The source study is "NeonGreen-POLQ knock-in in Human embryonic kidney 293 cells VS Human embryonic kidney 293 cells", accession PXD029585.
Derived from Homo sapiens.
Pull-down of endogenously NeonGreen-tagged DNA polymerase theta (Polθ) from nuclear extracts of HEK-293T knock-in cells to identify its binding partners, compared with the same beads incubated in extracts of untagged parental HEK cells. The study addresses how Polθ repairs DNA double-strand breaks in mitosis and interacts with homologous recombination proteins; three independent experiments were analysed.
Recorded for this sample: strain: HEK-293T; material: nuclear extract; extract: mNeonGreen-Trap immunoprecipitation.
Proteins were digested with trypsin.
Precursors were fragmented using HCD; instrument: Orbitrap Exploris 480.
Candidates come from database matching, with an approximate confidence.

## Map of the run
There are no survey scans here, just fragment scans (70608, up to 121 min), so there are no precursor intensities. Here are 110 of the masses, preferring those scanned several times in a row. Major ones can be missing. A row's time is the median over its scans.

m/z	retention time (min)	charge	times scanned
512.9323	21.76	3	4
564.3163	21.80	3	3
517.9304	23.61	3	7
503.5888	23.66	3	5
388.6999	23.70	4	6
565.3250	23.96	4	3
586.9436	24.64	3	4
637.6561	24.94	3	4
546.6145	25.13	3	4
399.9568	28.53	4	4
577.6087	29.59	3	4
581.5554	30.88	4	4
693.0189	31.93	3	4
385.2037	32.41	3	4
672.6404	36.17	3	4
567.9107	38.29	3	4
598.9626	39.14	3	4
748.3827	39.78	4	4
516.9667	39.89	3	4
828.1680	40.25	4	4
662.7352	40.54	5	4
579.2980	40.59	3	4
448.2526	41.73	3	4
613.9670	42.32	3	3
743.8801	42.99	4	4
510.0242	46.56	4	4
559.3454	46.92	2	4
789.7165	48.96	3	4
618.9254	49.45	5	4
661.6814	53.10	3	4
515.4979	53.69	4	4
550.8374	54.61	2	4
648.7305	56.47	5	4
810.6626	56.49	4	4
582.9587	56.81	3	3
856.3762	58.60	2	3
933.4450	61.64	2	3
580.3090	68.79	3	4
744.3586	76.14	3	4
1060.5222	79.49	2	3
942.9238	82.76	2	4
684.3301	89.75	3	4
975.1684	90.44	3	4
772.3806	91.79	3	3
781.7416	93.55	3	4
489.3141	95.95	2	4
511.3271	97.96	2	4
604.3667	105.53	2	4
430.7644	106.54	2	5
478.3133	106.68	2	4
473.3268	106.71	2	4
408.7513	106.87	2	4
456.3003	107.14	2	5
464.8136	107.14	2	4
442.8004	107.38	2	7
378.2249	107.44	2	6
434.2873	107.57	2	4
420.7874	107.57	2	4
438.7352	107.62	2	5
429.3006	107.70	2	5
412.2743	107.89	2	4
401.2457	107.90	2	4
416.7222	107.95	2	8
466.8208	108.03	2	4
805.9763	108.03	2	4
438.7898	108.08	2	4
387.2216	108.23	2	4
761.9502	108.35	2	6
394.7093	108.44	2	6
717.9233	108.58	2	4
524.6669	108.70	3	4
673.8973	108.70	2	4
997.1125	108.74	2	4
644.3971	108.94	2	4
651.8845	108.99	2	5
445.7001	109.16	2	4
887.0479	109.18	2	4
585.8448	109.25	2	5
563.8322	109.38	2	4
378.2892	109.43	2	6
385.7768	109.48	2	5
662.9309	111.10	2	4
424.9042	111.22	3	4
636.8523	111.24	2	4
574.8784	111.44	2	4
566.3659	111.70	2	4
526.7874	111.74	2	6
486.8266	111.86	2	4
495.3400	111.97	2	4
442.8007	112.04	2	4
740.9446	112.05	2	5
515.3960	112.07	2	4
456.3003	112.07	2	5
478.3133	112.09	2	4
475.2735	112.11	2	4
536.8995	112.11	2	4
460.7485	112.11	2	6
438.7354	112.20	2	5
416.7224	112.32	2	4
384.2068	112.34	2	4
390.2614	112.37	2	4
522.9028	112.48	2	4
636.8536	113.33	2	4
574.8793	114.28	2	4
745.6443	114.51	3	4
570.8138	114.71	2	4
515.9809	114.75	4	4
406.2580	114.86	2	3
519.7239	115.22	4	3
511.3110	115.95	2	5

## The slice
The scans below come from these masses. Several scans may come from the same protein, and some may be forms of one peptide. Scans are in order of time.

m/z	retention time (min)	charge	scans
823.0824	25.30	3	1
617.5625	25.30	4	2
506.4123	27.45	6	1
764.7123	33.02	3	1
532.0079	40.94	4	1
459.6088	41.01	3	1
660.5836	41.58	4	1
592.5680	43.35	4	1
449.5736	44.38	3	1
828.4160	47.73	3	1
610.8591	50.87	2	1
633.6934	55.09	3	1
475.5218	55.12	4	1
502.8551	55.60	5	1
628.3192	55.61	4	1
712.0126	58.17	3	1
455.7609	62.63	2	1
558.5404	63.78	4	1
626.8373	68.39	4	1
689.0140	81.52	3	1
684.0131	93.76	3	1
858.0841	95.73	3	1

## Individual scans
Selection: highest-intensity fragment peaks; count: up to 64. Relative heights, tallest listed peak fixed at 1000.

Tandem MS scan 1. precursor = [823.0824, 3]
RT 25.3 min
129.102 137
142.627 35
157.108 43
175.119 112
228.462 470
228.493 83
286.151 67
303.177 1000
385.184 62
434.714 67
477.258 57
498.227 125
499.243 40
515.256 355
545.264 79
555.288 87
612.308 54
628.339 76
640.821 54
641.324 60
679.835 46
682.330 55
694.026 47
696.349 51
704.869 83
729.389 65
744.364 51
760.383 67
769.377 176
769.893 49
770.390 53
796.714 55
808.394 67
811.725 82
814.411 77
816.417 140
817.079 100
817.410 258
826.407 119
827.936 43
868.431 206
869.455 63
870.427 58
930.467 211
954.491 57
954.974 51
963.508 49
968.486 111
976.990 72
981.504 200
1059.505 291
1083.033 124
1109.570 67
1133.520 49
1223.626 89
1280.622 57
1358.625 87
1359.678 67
Annotated peaks: 303.177 (y2), 515.256 (y4), 1059.505 (y9), 817.410 (prec-NH3 3+), 930.467 (y8), 868.431 (b8), 981.504 (b9), 769.377 (b14 2+), 816.417 (y7), 498.227 (y4-NH3), 1083.033 (b20 2+), 826.407 (b15 2+), 175.119 (y1), 968.486 (b18-NH3 2+), 817.079 (prec-H2O 3+), 1223.626 (b11), 555.288 (b10 2+), 704.869 (b13 2+), 545.264 (b5), 628.339 (y5), 976.990 (b18 2+), 286.151 (y2-NH3), 1109.570 (b10), 434.714 (b8 2+), 760.383 (b14-H2O 2+), 729.389 (y6), 385.184 (b7 2+), 641.324 (b12 2+ 13C), 1280.622 (b12), 682.330 (b6), 640.821 (b12 2+), 612.308 (b11 2+), 696.349 (b13-NH3 2+), 963.508 (b9-H2O), 679.835 (y12 2+), 157.108 (y1-H2O)
Putative IDs:
- TTADRHSVIQNGKENSTIPDQR (confidence 0.99)

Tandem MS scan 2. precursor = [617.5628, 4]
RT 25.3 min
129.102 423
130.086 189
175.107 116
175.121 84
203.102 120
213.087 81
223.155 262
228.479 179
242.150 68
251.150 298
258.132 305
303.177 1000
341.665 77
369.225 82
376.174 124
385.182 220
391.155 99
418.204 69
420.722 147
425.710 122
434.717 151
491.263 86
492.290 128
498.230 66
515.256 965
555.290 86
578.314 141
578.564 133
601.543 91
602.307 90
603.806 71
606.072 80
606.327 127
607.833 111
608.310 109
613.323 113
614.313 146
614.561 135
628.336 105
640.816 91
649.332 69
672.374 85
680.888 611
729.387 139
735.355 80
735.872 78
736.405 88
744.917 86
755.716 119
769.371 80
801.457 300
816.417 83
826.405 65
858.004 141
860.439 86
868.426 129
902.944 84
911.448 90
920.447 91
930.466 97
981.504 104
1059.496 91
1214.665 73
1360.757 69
The same neutral mass as scan 1, in a different charge state and at about the same time. The peaks in common include that scan's y1, y2, y4, y5, y6, y7, y8 and y9.
Annotated peaks: 303.177 (y2), 515.256 (y4), 258.132 (y4 2+), 385.182 (b7 2+), 434.717 (b8 2+), 614.313 (y11-NH3 2+), 729.387 (y6), 868.426 (b8), 376.174 (b7-H2O 2+), 425.710 (b8-H2O 2+), 203.102 (b2), 755.716 (y20 3+), 175.107 (a2), 628.336 (y5), 981.504 (b9), 930.466 (y8), 1059.496 (y9), 640.816 (b12 2+), 920.447 (b17 2+), 911.448 (b17-H2O 2+), 491.263 (b9 2+), 555.290 (b10 2+), 175.121 (y1), 816.417 (y7), 213.087 (internal PD), 735.355 (y13-NH3 2+), 769.371 (b7), 341.665 (b6 2+), 603.806 (b11-NH3 2+), 418.204 (y3), 242.150 (internal IQ), 498.230 (y4-NH3), 826.405 (b15 2+)
Putative IDs:
- TTADRHSVIQNGKENSTIPDQR (confidence 0.99)

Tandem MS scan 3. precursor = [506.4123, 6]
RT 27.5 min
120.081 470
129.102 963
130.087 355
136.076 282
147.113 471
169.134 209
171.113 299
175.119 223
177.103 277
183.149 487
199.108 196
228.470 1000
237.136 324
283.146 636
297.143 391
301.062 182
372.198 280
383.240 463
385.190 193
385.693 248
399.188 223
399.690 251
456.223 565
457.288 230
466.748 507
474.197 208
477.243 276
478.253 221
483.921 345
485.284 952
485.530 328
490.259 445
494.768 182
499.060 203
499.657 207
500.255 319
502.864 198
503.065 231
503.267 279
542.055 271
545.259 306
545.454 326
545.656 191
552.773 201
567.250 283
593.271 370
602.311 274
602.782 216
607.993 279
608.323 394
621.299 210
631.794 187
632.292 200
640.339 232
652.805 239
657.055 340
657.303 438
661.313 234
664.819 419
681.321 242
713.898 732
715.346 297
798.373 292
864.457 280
Annotated peaks: 466.748 (y8 2+), 664.819 (y12 2+), 171.113 (a2), 715.346 (y13 2+), 175.119 (y1), 621.299 (y11 2+), 552.773 (y10 2+), 199.108 (b2)
Putative IDs:
- TPLPTVNERDTENHTSHGDGRQEVTSR (confidence 0.90)

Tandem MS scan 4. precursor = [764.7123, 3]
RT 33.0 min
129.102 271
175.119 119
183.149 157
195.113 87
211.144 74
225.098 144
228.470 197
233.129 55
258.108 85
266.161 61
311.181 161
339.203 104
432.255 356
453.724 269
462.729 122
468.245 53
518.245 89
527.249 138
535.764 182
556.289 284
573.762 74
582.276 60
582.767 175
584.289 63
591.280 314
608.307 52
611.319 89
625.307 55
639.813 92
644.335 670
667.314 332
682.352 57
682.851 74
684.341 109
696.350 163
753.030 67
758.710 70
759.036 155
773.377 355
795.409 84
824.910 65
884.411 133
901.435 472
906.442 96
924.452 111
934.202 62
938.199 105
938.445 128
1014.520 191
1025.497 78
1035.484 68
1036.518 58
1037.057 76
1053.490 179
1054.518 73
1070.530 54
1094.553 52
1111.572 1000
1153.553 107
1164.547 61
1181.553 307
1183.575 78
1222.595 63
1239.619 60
Annotated peaks: 1111.572 (y10), 644.335 (y6), 901.435 (y8), 432.255 (y4), 773.377 (y7), 667.314 (b7), 591.280 (b11 2+), 1181.553 (b11), 556.289 (y10 2+), 453.724 (b9-H2O 2+), 1014.520 (y9), 1053.490 (b10), 582.767 (b11-NH3 2+), 696.350 (b13 2+), 311.181 (b3), 183.149 (internal PL-CO), 759.036 (prec-NH3 3+), 527.249 (b10 2+), 884.411 (y8-NH3), 462.729 (b9 2+), 175.119 (y1), 924.452 (b9), 1153.553 (a11), 339.203 (internal QPL), 906.442 (b9-H2O), 611.319 (y11-H2O 2+), 518.245 (b10-H2O 2+), 258.108 (internal EQ), 795.409 (b8), 1025.497 (a10), 211.144 (internal PL), 758.710 (prec-H2O 3+), 1035.484 (b10-H2O), 1222.595 (y11-NH3), 1239.619 (y11), 582.276 (b11-H2O 2+), 468.245 (internal EQPL), 1094.553 (y10-NH3)
Putative IDs:
- GPRPSGDKEEQPLQEPDSGLR (confidence 0.99)

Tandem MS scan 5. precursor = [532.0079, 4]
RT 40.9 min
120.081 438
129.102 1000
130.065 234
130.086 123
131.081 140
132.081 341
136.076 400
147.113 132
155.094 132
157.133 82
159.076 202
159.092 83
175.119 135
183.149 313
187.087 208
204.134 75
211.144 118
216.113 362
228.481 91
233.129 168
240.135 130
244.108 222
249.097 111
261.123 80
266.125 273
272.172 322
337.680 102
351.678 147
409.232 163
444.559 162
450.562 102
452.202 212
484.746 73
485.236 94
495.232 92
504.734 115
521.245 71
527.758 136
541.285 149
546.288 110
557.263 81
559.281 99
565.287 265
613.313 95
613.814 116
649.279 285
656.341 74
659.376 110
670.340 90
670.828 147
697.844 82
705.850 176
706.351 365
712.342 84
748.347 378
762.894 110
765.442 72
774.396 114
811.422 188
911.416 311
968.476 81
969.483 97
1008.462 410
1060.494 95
Annotated peaks: 129.102 (y1-H2O), 120.081 (F immonium), 1008.462 (y9), 911.416 (y8), 266.125 (b2), 409.232 (internal R[Methyl]TH), 527.758 (prec-NH3 4+), 147.113 (y1), 130.086 (y1-NH3), 504.734 (y9 2+), 249.097 (b2-NH3), 337.680 (b5 2+), 559.281 (b9 2+), 204.134 (y2), 656.341 (b5-H2O)
Putative IDs:
- HQR[Methyl]THTGERPFKCPECGK (confidence 0.35)

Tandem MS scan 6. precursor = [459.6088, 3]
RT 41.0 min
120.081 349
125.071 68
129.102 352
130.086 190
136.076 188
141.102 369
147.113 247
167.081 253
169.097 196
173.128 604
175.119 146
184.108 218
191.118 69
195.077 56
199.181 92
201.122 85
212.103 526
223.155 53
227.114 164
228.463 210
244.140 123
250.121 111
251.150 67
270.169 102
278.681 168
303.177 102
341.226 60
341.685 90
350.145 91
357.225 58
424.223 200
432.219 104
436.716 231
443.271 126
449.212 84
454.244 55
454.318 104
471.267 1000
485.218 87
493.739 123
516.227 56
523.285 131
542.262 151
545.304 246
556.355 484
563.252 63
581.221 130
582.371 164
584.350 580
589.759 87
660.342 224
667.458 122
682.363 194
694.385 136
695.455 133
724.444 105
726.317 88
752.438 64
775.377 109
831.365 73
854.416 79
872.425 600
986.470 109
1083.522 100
Annotated peaks: 545.304 (y4), 682.363 (y5), 582.371 (b5), 175.119 (y1), 695.455 (b6), 667.458 (a6), 432.219 (y3), 454.318 (b4), 303.177 (y2), 341.685 (y5 2+), 341.226 (b3)
Putative IDs:
- RALLQLHLEQR (confidence 0.90)
Further peaks fit a co-eluting peptide: SRINLPAPNPDHVGGYK [z=4] - 147.113 (y1), 244.140 (b2), 357.225 (b3), 471.267 (b4), 523.285 (y5), 584.350 (b5), 660.342 (y6), 752.438 (b7), 775.377 (y7), 872.425 (y8), 986.470 (y9), 1083.522 (y10)

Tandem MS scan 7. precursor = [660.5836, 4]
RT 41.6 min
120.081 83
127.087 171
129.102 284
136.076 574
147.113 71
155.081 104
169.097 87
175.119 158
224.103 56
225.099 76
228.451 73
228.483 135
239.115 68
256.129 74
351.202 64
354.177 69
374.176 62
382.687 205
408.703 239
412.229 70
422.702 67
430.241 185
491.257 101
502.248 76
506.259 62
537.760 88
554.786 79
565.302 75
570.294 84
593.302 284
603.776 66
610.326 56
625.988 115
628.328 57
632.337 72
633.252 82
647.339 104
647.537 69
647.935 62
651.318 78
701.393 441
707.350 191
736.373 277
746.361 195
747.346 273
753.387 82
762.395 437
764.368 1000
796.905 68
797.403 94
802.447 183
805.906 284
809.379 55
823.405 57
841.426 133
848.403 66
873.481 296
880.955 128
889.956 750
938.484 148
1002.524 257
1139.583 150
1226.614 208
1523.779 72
Annotated peaks: 764.368 (b7), 889.956 (y17 2+), 136.076 (Y immonium), 701.393 (y6), 762.395 (y14 2+), 873.481 (y8), 805.906 (y15 2+), 593.302 (b5), 736.373 (a7), 747.346 (b7-NH3), 1002.524 (y9), 1226.614 (y11), 382.687 (b7 2+), 746.361 (b7-H2O), 707.350 (b6), 430.241 (b4), 802.447 (y7), 127.087 (internal GP-CO), 175.119 (y1), 1139.583 (y10), 938.484 (y18 2+), 841.426 (y16 2+), 880.955 (y17-H2O 2+), 625.988 (y18 3+), 155.081 (internal GP), 491.257 (y4), 797.403 (y15-NH3 2+), 169.097 (internal PA), 570.294 (y10 2+), 753.387 (y14-H2O 2+), 225.099 (internal SH), 256.129 (internal PAS), 1523.779 (y14), 412.229 (b4-H2O), 354.177 (b6 2+), 796.905 (y15-H2O 2+), 422.702 (b8-NH3 2+), 351.202 (y6 2+), 374.176 (b7-NH3 2+), 506.259 (b10-H2O 2+)
Putative IDs:
- RTATYNGPPASPSLSHEATPLSQTR (confidence 0.99)

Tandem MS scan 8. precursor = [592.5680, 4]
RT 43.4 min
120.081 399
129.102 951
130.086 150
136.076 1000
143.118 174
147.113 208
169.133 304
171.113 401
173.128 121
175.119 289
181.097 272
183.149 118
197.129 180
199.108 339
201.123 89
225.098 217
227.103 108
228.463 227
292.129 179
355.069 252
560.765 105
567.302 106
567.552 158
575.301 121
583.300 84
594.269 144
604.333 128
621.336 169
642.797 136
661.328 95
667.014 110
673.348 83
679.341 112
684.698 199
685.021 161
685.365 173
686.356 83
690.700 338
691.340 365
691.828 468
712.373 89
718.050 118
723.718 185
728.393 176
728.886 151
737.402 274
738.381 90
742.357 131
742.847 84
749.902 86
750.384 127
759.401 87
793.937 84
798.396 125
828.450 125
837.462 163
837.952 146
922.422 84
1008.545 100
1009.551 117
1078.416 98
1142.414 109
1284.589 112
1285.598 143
Annotated peaks: 171.113 (a2), 120.081 (F immonium), 199.108 (b2), 690.700 (y19 3+), 175.119 (y1), 737.402 (y13 2+), 181.097 (b2-H2O), 723.718 (y20 3+), 728.393 (y13-H2O 2+), 685.365 (y12-NH3 2+), 837.462 (y15 2+), 728.886 (y13-NH3 2+), 604.333 (y16 3+), 828.450 (y15-H2O 2+), 667.014 (y18 3+), 793.937 (y14 2+)
Putative IDs:
- TPVASTHSISSAATPDRIRFPR (confidence 0.85)

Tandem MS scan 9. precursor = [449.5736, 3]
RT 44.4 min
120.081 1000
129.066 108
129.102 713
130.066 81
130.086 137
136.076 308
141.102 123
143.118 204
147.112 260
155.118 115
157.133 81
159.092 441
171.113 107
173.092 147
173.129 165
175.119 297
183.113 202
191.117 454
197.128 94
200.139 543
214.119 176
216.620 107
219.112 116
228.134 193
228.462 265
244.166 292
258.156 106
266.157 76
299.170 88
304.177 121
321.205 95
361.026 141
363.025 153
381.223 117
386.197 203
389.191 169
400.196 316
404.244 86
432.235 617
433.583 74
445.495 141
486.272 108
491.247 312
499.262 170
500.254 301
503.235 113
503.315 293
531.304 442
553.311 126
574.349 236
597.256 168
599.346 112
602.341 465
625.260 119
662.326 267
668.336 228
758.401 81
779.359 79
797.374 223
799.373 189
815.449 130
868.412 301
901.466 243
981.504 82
Annotated peaks: 120.081 (F immonium), 129.102 (y1-H2O), 191.117 (a2), 147.112 (y1), 901.466 (y8), 499.262 (y9-NH3 2+), 130.086 (y1-NH3), 219.112 (b2), 599.346 (y5), 486.272 (y4)
Putative IDs:
- AFNLSSQLTTHK (confidence 0.90)
Further peaks fit a co-eluting peptide: RFQVAVNLAEDTAHPK [z=4] - 244.166 (y2), 304.177 (b2), 381.223 (y3), 432.235 (b3), 531.304 (b4), 553.311 (y5), 602.341 (b5), 668.336 (y6), 797.374 (y7), 815.449 (b7), 868.412 (y8)

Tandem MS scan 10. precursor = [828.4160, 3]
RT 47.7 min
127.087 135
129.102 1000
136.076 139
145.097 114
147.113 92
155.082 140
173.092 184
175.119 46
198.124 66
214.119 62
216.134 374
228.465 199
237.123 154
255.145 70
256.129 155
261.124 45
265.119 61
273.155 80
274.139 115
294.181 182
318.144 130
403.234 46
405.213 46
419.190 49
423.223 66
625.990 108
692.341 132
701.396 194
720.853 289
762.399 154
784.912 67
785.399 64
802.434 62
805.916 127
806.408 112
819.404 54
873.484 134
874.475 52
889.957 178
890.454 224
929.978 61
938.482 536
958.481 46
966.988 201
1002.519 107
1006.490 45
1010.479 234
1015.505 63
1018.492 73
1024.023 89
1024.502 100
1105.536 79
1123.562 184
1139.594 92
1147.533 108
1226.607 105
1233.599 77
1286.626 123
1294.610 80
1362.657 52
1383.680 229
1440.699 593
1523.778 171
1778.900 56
Compared with scan 7, this peptide measures about 156.08 Da lighter. Shared peaks include scan 7's y9, y10, y11, y14, y14 2+, y15 2+, y17 2+ and y18 2+.
Annotated peaks: 938.482 (y18 2+), 890.454 (y17 2+ 13C), 966.988 (y19 2+), 701.396 (y6), 173.092 (b2), 889.957 (y17 2+), 1523.778 (y14), 256.129 (b3-H2O), 762.399 (y14 2+), 237.123 (y4-H2O 2+), 155.082 (b2-H2O), 136.076 (Y immonium), 873.484 (y8), 805.916 (y15 2+), 274.139 (b3), 145.097 (a2), 1147.533 (y22-NH3 2+), 1002.519 (y9), 1226.607 (y11), 1139.594 (y10), 1024.023 (y20 2+), 1105.536 (y21 2+), 1015.505 (y20-NH3 2+), 802.434 (y7), 929.978 (y18-NH3 2+), 1778.900 (y17), 419.190 (b4-H2O), 958.481 (y19-NH3 2+), 175.119 (y1)
Putative IDs:
- TATYNGPPASPSLSHEATPLSQTR (confidence 0.90)

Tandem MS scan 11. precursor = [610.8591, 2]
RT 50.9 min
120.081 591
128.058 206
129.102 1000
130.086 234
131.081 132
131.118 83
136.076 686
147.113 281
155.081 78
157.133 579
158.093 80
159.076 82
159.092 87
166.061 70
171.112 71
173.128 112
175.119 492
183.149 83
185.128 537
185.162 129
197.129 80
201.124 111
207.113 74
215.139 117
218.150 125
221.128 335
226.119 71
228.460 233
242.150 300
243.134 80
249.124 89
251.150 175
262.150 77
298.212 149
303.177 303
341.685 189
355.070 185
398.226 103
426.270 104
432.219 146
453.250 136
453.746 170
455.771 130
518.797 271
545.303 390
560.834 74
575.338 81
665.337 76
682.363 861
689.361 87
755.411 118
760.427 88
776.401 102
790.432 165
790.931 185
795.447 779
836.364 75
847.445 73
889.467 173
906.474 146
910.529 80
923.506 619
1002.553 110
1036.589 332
Against scan 6, the neutral mass is about 156.10 Da lighter. The peaks in common include scan 6's y1, y2, y3, y4, y5 and y5 2+. Moved by the same mass: scan 6's b3 to 185.128 (b2 here), b4 to 298.212 (b3 here), b5 to 426.270 (b4 here).
Annotated peaks: 682.363 (y5), 795.447 (y6), 923.506 (y7), 157.133 (a2), 185.128 (b2), 175.119 (y1), 545.303 (y4), 1036.589 (y8), 303.177 (y2), 242.150 (internal LQ), 518.797 (y8 2+), 341.685 (y5 2+), 251.150 (internal LH), 453.746 (y7-NH3 2+), 298.212 (b3), 906.474 (y7-NH3), 432.219 (y3), 453.250 (y7-H2O 2+), 215.139 (internal LE-CO), 426.270 (b4), 398.226 (y6 2+), 575.338 (y9 2+), 243.134 (internal LE), 158.093 (y1-NH3), 665.337 (y5-NH3)
Putative IDs:
- ALLQLHLEQR (confidence 0.99)

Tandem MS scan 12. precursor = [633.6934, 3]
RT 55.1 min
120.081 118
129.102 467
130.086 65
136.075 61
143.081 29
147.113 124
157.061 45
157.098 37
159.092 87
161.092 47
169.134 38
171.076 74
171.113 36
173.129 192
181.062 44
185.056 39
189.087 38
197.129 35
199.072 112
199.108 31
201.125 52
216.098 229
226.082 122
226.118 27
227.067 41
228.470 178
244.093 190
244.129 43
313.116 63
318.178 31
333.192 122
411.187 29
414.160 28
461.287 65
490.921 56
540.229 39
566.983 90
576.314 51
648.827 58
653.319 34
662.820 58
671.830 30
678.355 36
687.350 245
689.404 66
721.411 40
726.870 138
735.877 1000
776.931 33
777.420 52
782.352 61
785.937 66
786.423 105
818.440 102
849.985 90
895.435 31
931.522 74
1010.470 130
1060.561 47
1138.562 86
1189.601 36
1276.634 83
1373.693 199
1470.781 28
Annotated peaks: 129.102 (y1-H2O), 173.129 (a2), 147.113 (y1), 849.985 (y16 2+), 785.937 (y15 2+), 130.086 (y1-NH3), 777.420 (y15-NH3 2+), 201.125 (b2), 244.129 (y2-NH3), 721.411 (y14 2+), 678.355 (b13 2+), 776.931 (y15-H2O 2+), 318.178 (y3)
Putative IDs:
- SIKENASAGVERLLLGNK (confidence 0.90)
Further peaks fit a co-eluting peptide: NESTPPSEELELDKWK [z=3] - 244.093 (b2), 333.192 (y2), 461.287 (y3), 576.314 (y4), 689.404 (y5), 818.440 (y6), 931.522 (y7), 1373.693 (y11)

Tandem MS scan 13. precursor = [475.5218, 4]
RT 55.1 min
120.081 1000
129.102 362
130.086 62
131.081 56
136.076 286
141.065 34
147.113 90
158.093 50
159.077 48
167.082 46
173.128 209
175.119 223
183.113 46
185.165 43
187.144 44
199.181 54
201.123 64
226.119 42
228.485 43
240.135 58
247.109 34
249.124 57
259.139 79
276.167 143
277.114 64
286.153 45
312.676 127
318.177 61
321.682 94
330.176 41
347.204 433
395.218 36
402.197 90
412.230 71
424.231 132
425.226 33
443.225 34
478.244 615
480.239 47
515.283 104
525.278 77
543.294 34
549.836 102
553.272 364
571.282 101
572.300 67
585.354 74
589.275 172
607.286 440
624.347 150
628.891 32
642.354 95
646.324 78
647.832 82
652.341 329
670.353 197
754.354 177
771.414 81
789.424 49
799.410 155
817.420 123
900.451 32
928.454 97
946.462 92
The same neutral mass as scan 12, at another charge and at about the same time. The peaks in common include scan 12's b2, y1 and y3.
Annotated peaks: 129.102 (y1-H2O), 173.128 (a2), 549.836 (y10 2+), 147.113 (y1), 585.354 (y11 2+), 572.300 (b5), 201.123 (b2), 130.086 (y1-NH3), 318.177 (y3), 131.081 (y2 2+), 183.113 (b2-H2O)
Putative IDs:
- SIKENASAGVERLLLGNK (confidence 0.90)
Further peaks fit a co-eluting peptide: EGVREVFEMATR [z=3] - 175.119 (y1), 276.167 (y2), 347.204 (y3), 478.244 (y4), 571.282 (b5), 607.286 (y5), 670.353 (b6), 754.354 (y6), 817.420 (b7), 946.462 (b8)

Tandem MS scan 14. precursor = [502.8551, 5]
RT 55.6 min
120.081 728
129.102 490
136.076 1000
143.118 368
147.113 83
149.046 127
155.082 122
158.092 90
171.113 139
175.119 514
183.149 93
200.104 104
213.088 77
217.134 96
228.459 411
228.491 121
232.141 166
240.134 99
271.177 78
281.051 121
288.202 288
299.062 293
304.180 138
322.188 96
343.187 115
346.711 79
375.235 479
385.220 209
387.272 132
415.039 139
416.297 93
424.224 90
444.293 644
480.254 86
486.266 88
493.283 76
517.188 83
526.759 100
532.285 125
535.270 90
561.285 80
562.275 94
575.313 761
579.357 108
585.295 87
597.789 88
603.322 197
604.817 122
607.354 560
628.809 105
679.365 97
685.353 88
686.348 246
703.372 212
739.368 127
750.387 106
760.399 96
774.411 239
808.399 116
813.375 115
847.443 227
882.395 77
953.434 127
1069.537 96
Annotated peaks: 136.076 (Y immonium), 120.081 (F immonium), 175.119 (y1), 847.443 (y9), 603.322 (y7), 232.141 (y2), 750.387 (y8), 628.809 (y13 2+), 200.104 (b2), 562.275 (b9-H2O 2+), 535.270 (y16 3+), 158.092 (y1-NH3), 424.224 (y9 2+), 685.353 (y14 2+), 561.285 (internal FHLY)
Putative IDs:
- QAFFHLYHPLGSQHPFSAGGVGR (confidence 0.90)

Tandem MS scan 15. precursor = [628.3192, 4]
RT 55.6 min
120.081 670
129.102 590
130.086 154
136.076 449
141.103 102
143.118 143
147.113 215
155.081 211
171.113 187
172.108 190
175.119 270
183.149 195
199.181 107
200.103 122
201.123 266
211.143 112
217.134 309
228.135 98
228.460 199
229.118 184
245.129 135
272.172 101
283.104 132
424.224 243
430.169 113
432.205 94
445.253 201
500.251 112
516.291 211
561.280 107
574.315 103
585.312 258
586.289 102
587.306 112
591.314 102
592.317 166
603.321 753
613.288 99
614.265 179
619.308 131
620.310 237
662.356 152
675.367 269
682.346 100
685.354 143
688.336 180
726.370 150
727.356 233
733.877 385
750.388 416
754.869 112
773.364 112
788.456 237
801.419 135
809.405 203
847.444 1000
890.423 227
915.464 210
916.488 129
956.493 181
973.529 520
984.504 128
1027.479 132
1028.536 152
The same neutral mass as scan 14, at another charge and at about the same time. The peaks in common include scan 14's b2, y1, y7, y8, y9, y9 2+ and y14 2+.
Annotated peaks: 847.444 (y9), 603.321 (y7), 120.081 (F immonium), 136.076 (Y immonium), 750.388 (y8), 733.877 (y15 2+), 217.134 (internal PF-CO), 175.119 (y1), 585.312 (y7-H2O), 424.224 (y9 2+), 727.356 (b20 3+), 890.423 (b7-NH3), 516.291 (y6), 445.253 (y5), 183.149 (internal PL-CO), 172.108 (a2), 171.113 (internal LG), 614.265 (b5-NH3), 726.370 (b6-H2O), 143.118 (internal LG-CO), 685.354 (y14 2+), 245.129 (internal PF), 1027.479 (b8-NH3), 619.308 (b10-NH3 2+), 984.504 (y10), 200.103 (b2), 754.869 (b13-H2O 2+), 211.143 (internal PL), 561.280 (internal FHLY), 586.289 (y7-NH3), 613.288 (b5-H2O), 432.205 (internal FFH)
Putative IDs:
- QAFFHLYHPLGSQHPFSAGGVGR (confidence 0.99)

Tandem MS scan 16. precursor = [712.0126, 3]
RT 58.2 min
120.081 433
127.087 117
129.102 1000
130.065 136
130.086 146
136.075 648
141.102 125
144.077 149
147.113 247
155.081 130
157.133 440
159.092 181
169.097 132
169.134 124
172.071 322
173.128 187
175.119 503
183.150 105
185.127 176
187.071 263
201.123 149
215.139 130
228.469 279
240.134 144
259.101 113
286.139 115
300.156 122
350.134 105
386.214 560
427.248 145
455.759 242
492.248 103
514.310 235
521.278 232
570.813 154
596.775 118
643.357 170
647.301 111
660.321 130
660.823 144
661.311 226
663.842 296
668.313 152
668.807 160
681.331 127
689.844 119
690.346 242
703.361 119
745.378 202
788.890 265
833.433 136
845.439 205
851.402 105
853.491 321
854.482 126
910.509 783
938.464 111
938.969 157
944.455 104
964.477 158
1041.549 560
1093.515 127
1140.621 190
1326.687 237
Annotated peaks: 910.509 (y9), 136.075 (Y immonium), 386.214 (y4), 1041.549 (y10), 175.119 (y1), 172.071 (b2), 853.491 (y8), 663.842 (y13 2+), 788.890 (y15 2+), 187.071 (internal GE), 455.759 (y9 2+), 1326.687 (y13), 514.310 (y5), 521.278 (y10 2+), 845.439 (y16 2+), 745.378 (y14 2+), 1140.621 (y11), 173.128 (internal LS-CO), 643.357 (y6), 938.969 (y18 2+ 13C), 570.813 (y11 2+), 144.077 (a2), 201.123 (internal LS), 427.248 (y8 2+), 155.081 (internal GP), 300.156 (internal GEL), 127.087 (internal GP-CO), 286.139 (internal GEV), 259.101 (b3), 938.464 (y18 2+), 350.134 (internal YGE)
Putative IDs:
- NGSGELSYGEVMGPLEKPGGR (confidence 0.99)

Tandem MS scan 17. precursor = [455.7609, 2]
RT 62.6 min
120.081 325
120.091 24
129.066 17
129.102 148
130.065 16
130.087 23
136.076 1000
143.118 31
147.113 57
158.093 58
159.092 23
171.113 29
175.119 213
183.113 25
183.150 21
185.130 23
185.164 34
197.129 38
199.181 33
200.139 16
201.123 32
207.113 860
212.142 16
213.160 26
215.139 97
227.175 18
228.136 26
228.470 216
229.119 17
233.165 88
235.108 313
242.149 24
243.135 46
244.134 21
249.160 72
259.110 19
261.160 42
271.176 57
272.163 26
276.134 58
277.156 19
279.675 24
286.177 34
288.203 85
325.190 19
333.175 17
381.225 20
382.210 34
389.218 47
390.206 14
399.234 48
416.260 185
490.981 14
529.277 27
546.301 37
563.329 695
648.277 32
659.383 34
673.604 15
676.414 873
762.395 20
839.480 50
Annotated peaks: 136.076 (Y immonium), 676.414 (y5), 207.113 (a2), 563.329 (y4), 120.081 (F immonium), 235.108 (b2), 175.119 (y1), 416.260 (y3), 233.165 (internal LF-CO), 288.203 (y2), 249.160 (internal YL-CO), 158.093 (y1-NH3), 276.134 (internal FQ), 271.176 (y2-NH3), 839.480 (y6), 399.234 (y3-NH3), 389.218 (internal LFQ), 261.160 (internal LF), 546.301 (y4-NH3), 659.383 (y5-NH3), 242.149 (internal QL), 277.156 (internal YL)
Putative IDs:
- AYLFQLR (confidence 0.99)

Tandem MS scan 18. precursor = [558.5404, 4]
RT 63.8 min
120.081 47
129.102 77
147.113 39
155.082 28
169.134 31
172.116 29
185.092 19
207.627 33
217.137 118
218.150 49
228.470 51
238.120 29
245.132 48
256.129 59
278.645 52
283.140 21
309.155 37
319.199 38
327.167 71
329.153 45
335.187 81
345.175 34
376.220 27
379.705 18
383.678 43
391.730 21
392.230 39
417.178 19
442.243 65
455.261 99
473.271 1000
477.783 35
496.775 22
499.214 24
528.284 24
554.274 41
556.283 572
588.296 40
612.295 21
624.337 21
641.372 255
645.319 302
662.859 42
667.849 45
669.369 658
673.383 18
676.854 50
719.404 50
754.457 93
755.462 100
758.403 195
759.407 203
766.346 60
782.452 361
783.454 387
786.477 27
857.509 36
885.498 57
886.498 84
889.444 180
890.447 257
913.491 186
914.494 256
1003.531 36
Annotated peaks: 914.494 (y8), 129.102 (a2), 719.404 (b8-H2O), 554.274 (prec-NH3 4+), 624.337 (b7), 612.295 (y11 2+)
Putative IDs:
- VGADPALLDRHGDSAM[Oxidation]HLALR (confidence 0.60)

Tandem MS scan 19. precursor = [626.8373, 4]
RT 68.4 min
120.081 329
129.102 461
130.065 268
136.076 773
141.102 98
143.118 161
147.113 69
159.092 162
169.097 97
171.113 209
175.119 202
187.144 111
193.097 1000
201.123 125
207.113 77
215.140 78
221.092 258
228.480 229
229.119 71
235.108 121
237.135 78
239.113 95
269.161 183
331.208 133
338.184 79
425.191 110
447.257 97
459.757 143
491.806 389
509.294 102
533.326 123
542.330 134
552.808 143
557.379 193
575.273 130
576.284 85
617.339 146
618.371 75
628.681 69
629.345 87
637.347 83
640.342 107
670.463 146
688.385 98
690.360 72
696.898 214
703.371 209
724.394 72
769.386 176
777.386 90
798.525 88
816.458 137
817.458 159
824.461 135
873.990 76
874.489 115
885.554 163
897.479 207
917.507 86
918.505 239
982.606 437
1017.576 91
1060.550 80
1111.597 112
Annotated peaks: 193.097 (a2), 136.076 (Y immonium), 221.092 (b2), 696.898 (y13 2+), 897.479 (y8), 269.161 (y2), 769.386 (y7), 159.092 (W immonium), 824.461 (y16 2+), 874.489 (y17 2+ 13C), 1111.597 (y10), 425.191 (internal WTH), 640.342 (y6), 688.385 (y13-NH3 2+), 338.184 (internal THV), 873.990 (y17 2+), 724.394 (y20 3+), 628.681 (y18 3+)
Putative IDs:
- GYIWTHVGPTPAITIKESVANHL (confidence 0.99)

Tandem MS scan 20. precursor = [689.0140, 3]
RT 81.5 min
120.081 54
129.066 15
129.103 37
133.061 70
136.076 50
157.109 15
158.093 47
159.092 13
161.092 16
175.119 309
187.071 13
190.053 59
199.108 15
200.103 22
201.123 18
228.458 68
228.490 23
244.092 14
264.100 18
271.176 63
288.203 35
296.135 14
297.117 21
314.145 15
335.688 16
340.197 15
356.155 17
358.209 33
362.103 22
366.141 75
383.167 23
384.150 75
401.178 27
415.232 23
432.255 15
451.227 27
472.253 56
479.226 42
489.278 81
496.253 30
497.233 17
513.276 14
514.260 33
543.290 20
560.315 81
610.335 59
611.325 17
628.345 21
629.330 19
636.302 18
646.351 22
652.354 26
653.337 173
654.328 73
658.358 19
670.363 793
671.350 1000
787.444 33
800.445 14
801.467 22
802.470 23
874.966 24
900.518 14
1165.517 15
Annotated peaks: 671.350 (y7-NH3), 670.363 (y7-H2O), 175.119 (y1), 489.278 (y4), 560.315 (y5), 271.176 (y2-NH3), 472.253 (y4-NH3), 120.081 (F immonium), 158.093 (y1-NH3), 288.203 (y2), 358.209 (y3-NH3), 200.103 (internal AGA), 297.117 (b3-NH3), 543.290 (y5-NH3), 201.123 (internal SL), 335.688 (y7-H2O 2+), 129.066 (internal AG), 157.109 (y1-H2O), 314.145 (b3), 296.135 (b3-H2O)
Putative IDs:
- QQGFDRNM[Oxidation]LGTLAGANSLR (confidence 0.90)

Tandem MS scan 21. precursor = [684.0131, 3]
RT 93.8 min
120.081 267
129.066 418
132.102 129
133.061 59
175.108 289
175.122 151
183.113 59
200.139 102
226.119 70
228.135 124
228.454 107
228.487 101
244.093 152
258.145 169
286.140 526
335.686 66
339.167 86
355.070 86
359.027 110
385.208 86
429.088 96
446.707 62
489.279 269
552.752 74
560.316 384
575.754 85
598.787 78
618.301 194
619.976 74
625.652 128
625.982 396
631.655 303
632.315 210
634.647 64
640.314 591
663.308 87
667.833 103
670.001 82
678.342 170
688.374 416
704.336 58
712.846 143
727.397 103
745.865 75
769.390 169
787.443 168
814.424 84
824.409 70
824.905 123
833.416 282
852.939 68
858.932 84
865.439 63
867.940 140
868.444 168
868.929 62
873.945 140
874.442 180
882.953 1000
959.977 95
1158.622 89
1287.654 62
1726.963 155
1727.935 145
Annotated peaks: -
Putative IDs: no reliable match

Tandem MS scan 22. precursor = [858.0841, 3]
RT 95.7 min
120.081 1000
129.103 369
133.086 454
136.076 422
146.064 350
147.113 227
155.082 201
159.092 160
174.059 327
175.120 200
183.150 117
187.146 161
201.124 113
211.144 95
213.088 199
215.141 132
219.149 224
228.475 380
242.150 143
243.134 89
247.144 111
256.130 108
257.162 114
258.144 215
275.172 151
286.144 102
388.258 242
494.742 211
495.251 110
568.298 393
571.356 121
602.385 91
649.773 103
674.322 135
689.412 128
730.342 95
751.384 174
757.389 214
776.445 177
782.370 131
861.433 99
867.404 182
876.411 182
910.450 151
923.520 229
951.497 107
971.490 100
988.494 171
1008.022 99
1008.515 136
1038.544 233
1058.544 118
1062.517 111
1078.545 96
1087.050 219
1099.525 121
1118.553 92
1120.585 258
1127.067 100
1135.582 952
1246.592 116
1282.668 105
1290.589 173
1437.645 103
Annotated peaks: 120.081 (F immonium), 1135.582 (y10), 568.298 (y10 2+), 129.103 (y1-H2O), 146.064 (a1), 174.059 (b1), 388.258 (y3), 1038.544 (y9), 923.520 (y8), 147.113 (y1), 1087.050 (y19 2+), 258.144 (y2-NH3), 757.389 (y20 3+), 155.082 (internal PG), 213.088 (internal PD), 776.445 (y7), 1290.589 (b11), 187.146 (internal TI-CO), 275.172 (y2), 242.150 (internal LQ), 1008.515 (y17 2+ 13C), 215.141 (internal TI), 689.412 (y6), 1058.544 (y18 2+), 257.162 (y2-H2O), 256.130 (internal PGT), 1282.668 (y11), 1437.645 (b12), 1127.067 (y20-NH3 2+), 1008.022 (y17 2+), 1078.545 (y19-NH3 2+), 1118.553 (y10-NH3), 602.385 (y5)
Putative IDs:
- [Acetyl]-MEPGTNSFRVEFPDFSSTILQK (confidence 0.99)

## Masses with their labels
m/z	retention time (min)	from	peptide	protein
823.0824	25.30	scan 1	TTADRHSVIQNGKENSTIPDQR	MARK3
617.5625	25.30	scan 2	TTADRHSVIQNGKENSTIPDQR	MARK3
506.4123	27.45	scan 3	TPLPTVNERDTENHTSHGDGRQEVTSR	MARK3
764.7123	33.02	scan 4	GPRPSGDKEEQPLQEPDSGLR	TUSC1
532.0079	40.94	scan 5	HQR[Methyl]THTGERPFKCPECGK (only a guess)	ZNF774, if the peptide is right
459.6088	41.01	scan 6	RALLQLHLEQR	TUSC1
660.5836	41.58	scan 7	RTATYNGPPASPSLSHEATPLSQTR	MARK3
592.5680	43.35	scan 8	TPVASTHSISSAATPDRIRFPR	MARK3
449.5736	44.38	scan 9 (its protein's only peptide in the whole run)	AFNLSSQLTTHK	ZNF492 (or a close relative) (rests on one peptide)
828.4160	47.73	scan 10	TATYNGPPASPSLSHEATPLSQTR	MARK3
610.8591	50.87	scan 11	ALLQLHLEQR	TUSC1
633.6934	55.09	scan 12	SIKENASAGVERLLLGNK	RAB13
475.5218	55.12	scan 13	SIKENASAGVERLLLGNK	RAB13
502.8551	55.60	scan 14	QAFFHLYHPLGSQHPFSAGGVGR	SALL2
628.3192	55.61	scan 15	QAFFHLYHPLGSQHPFSAGGVGR	SALL2
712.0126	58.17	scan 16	NGSGELSYGEVMGPLEKPGGR	SALL2
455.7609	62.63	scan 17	AYLFQLR	EI24
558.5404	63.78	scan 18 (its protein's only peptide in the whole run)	VGADPALLDRHGDSAM[Oxidation]HLALR (uncertain)	NFKB2, if the peptide is right (rests on one peptide)
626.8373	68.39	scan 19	GYIWTHVGPTPAITIKESVANHL	GATAD1
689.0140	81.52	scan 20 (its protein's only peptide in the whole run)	QQGFDRNM[Oxidation]LGTLAGANSLR	PKP1 (rests on one peptide)
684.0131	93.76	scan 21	unknown	-
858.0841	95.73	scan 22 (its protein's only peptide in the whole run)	[Acetyl]-MEPGTNSFRVEFPDFSSTILQK	ZBTB43 (rests on one peptide)

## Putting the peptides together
- Scans 1, 2, 3, 7, 8 and 10: 5 peptides of MAP/microtubule affinity-regulating kinase 3 (MARK3, P27448). These scans cover residues 5-31, 514-557 and 573-597 of its 753 residues.
- Scans 4, 6 and 11: 3 peptides of Tumor suppressor candidate gene 1 protein (TUSC1, Q2TAM9). These scans cover residues 167-198 of its 209 residues.
- Scans 14, 15 and 16: 2 peptides of Sal-like protein 2 (SALL2, Q9Y467). These scans cover residues 272-294 and 352-372 of its 1007 residues.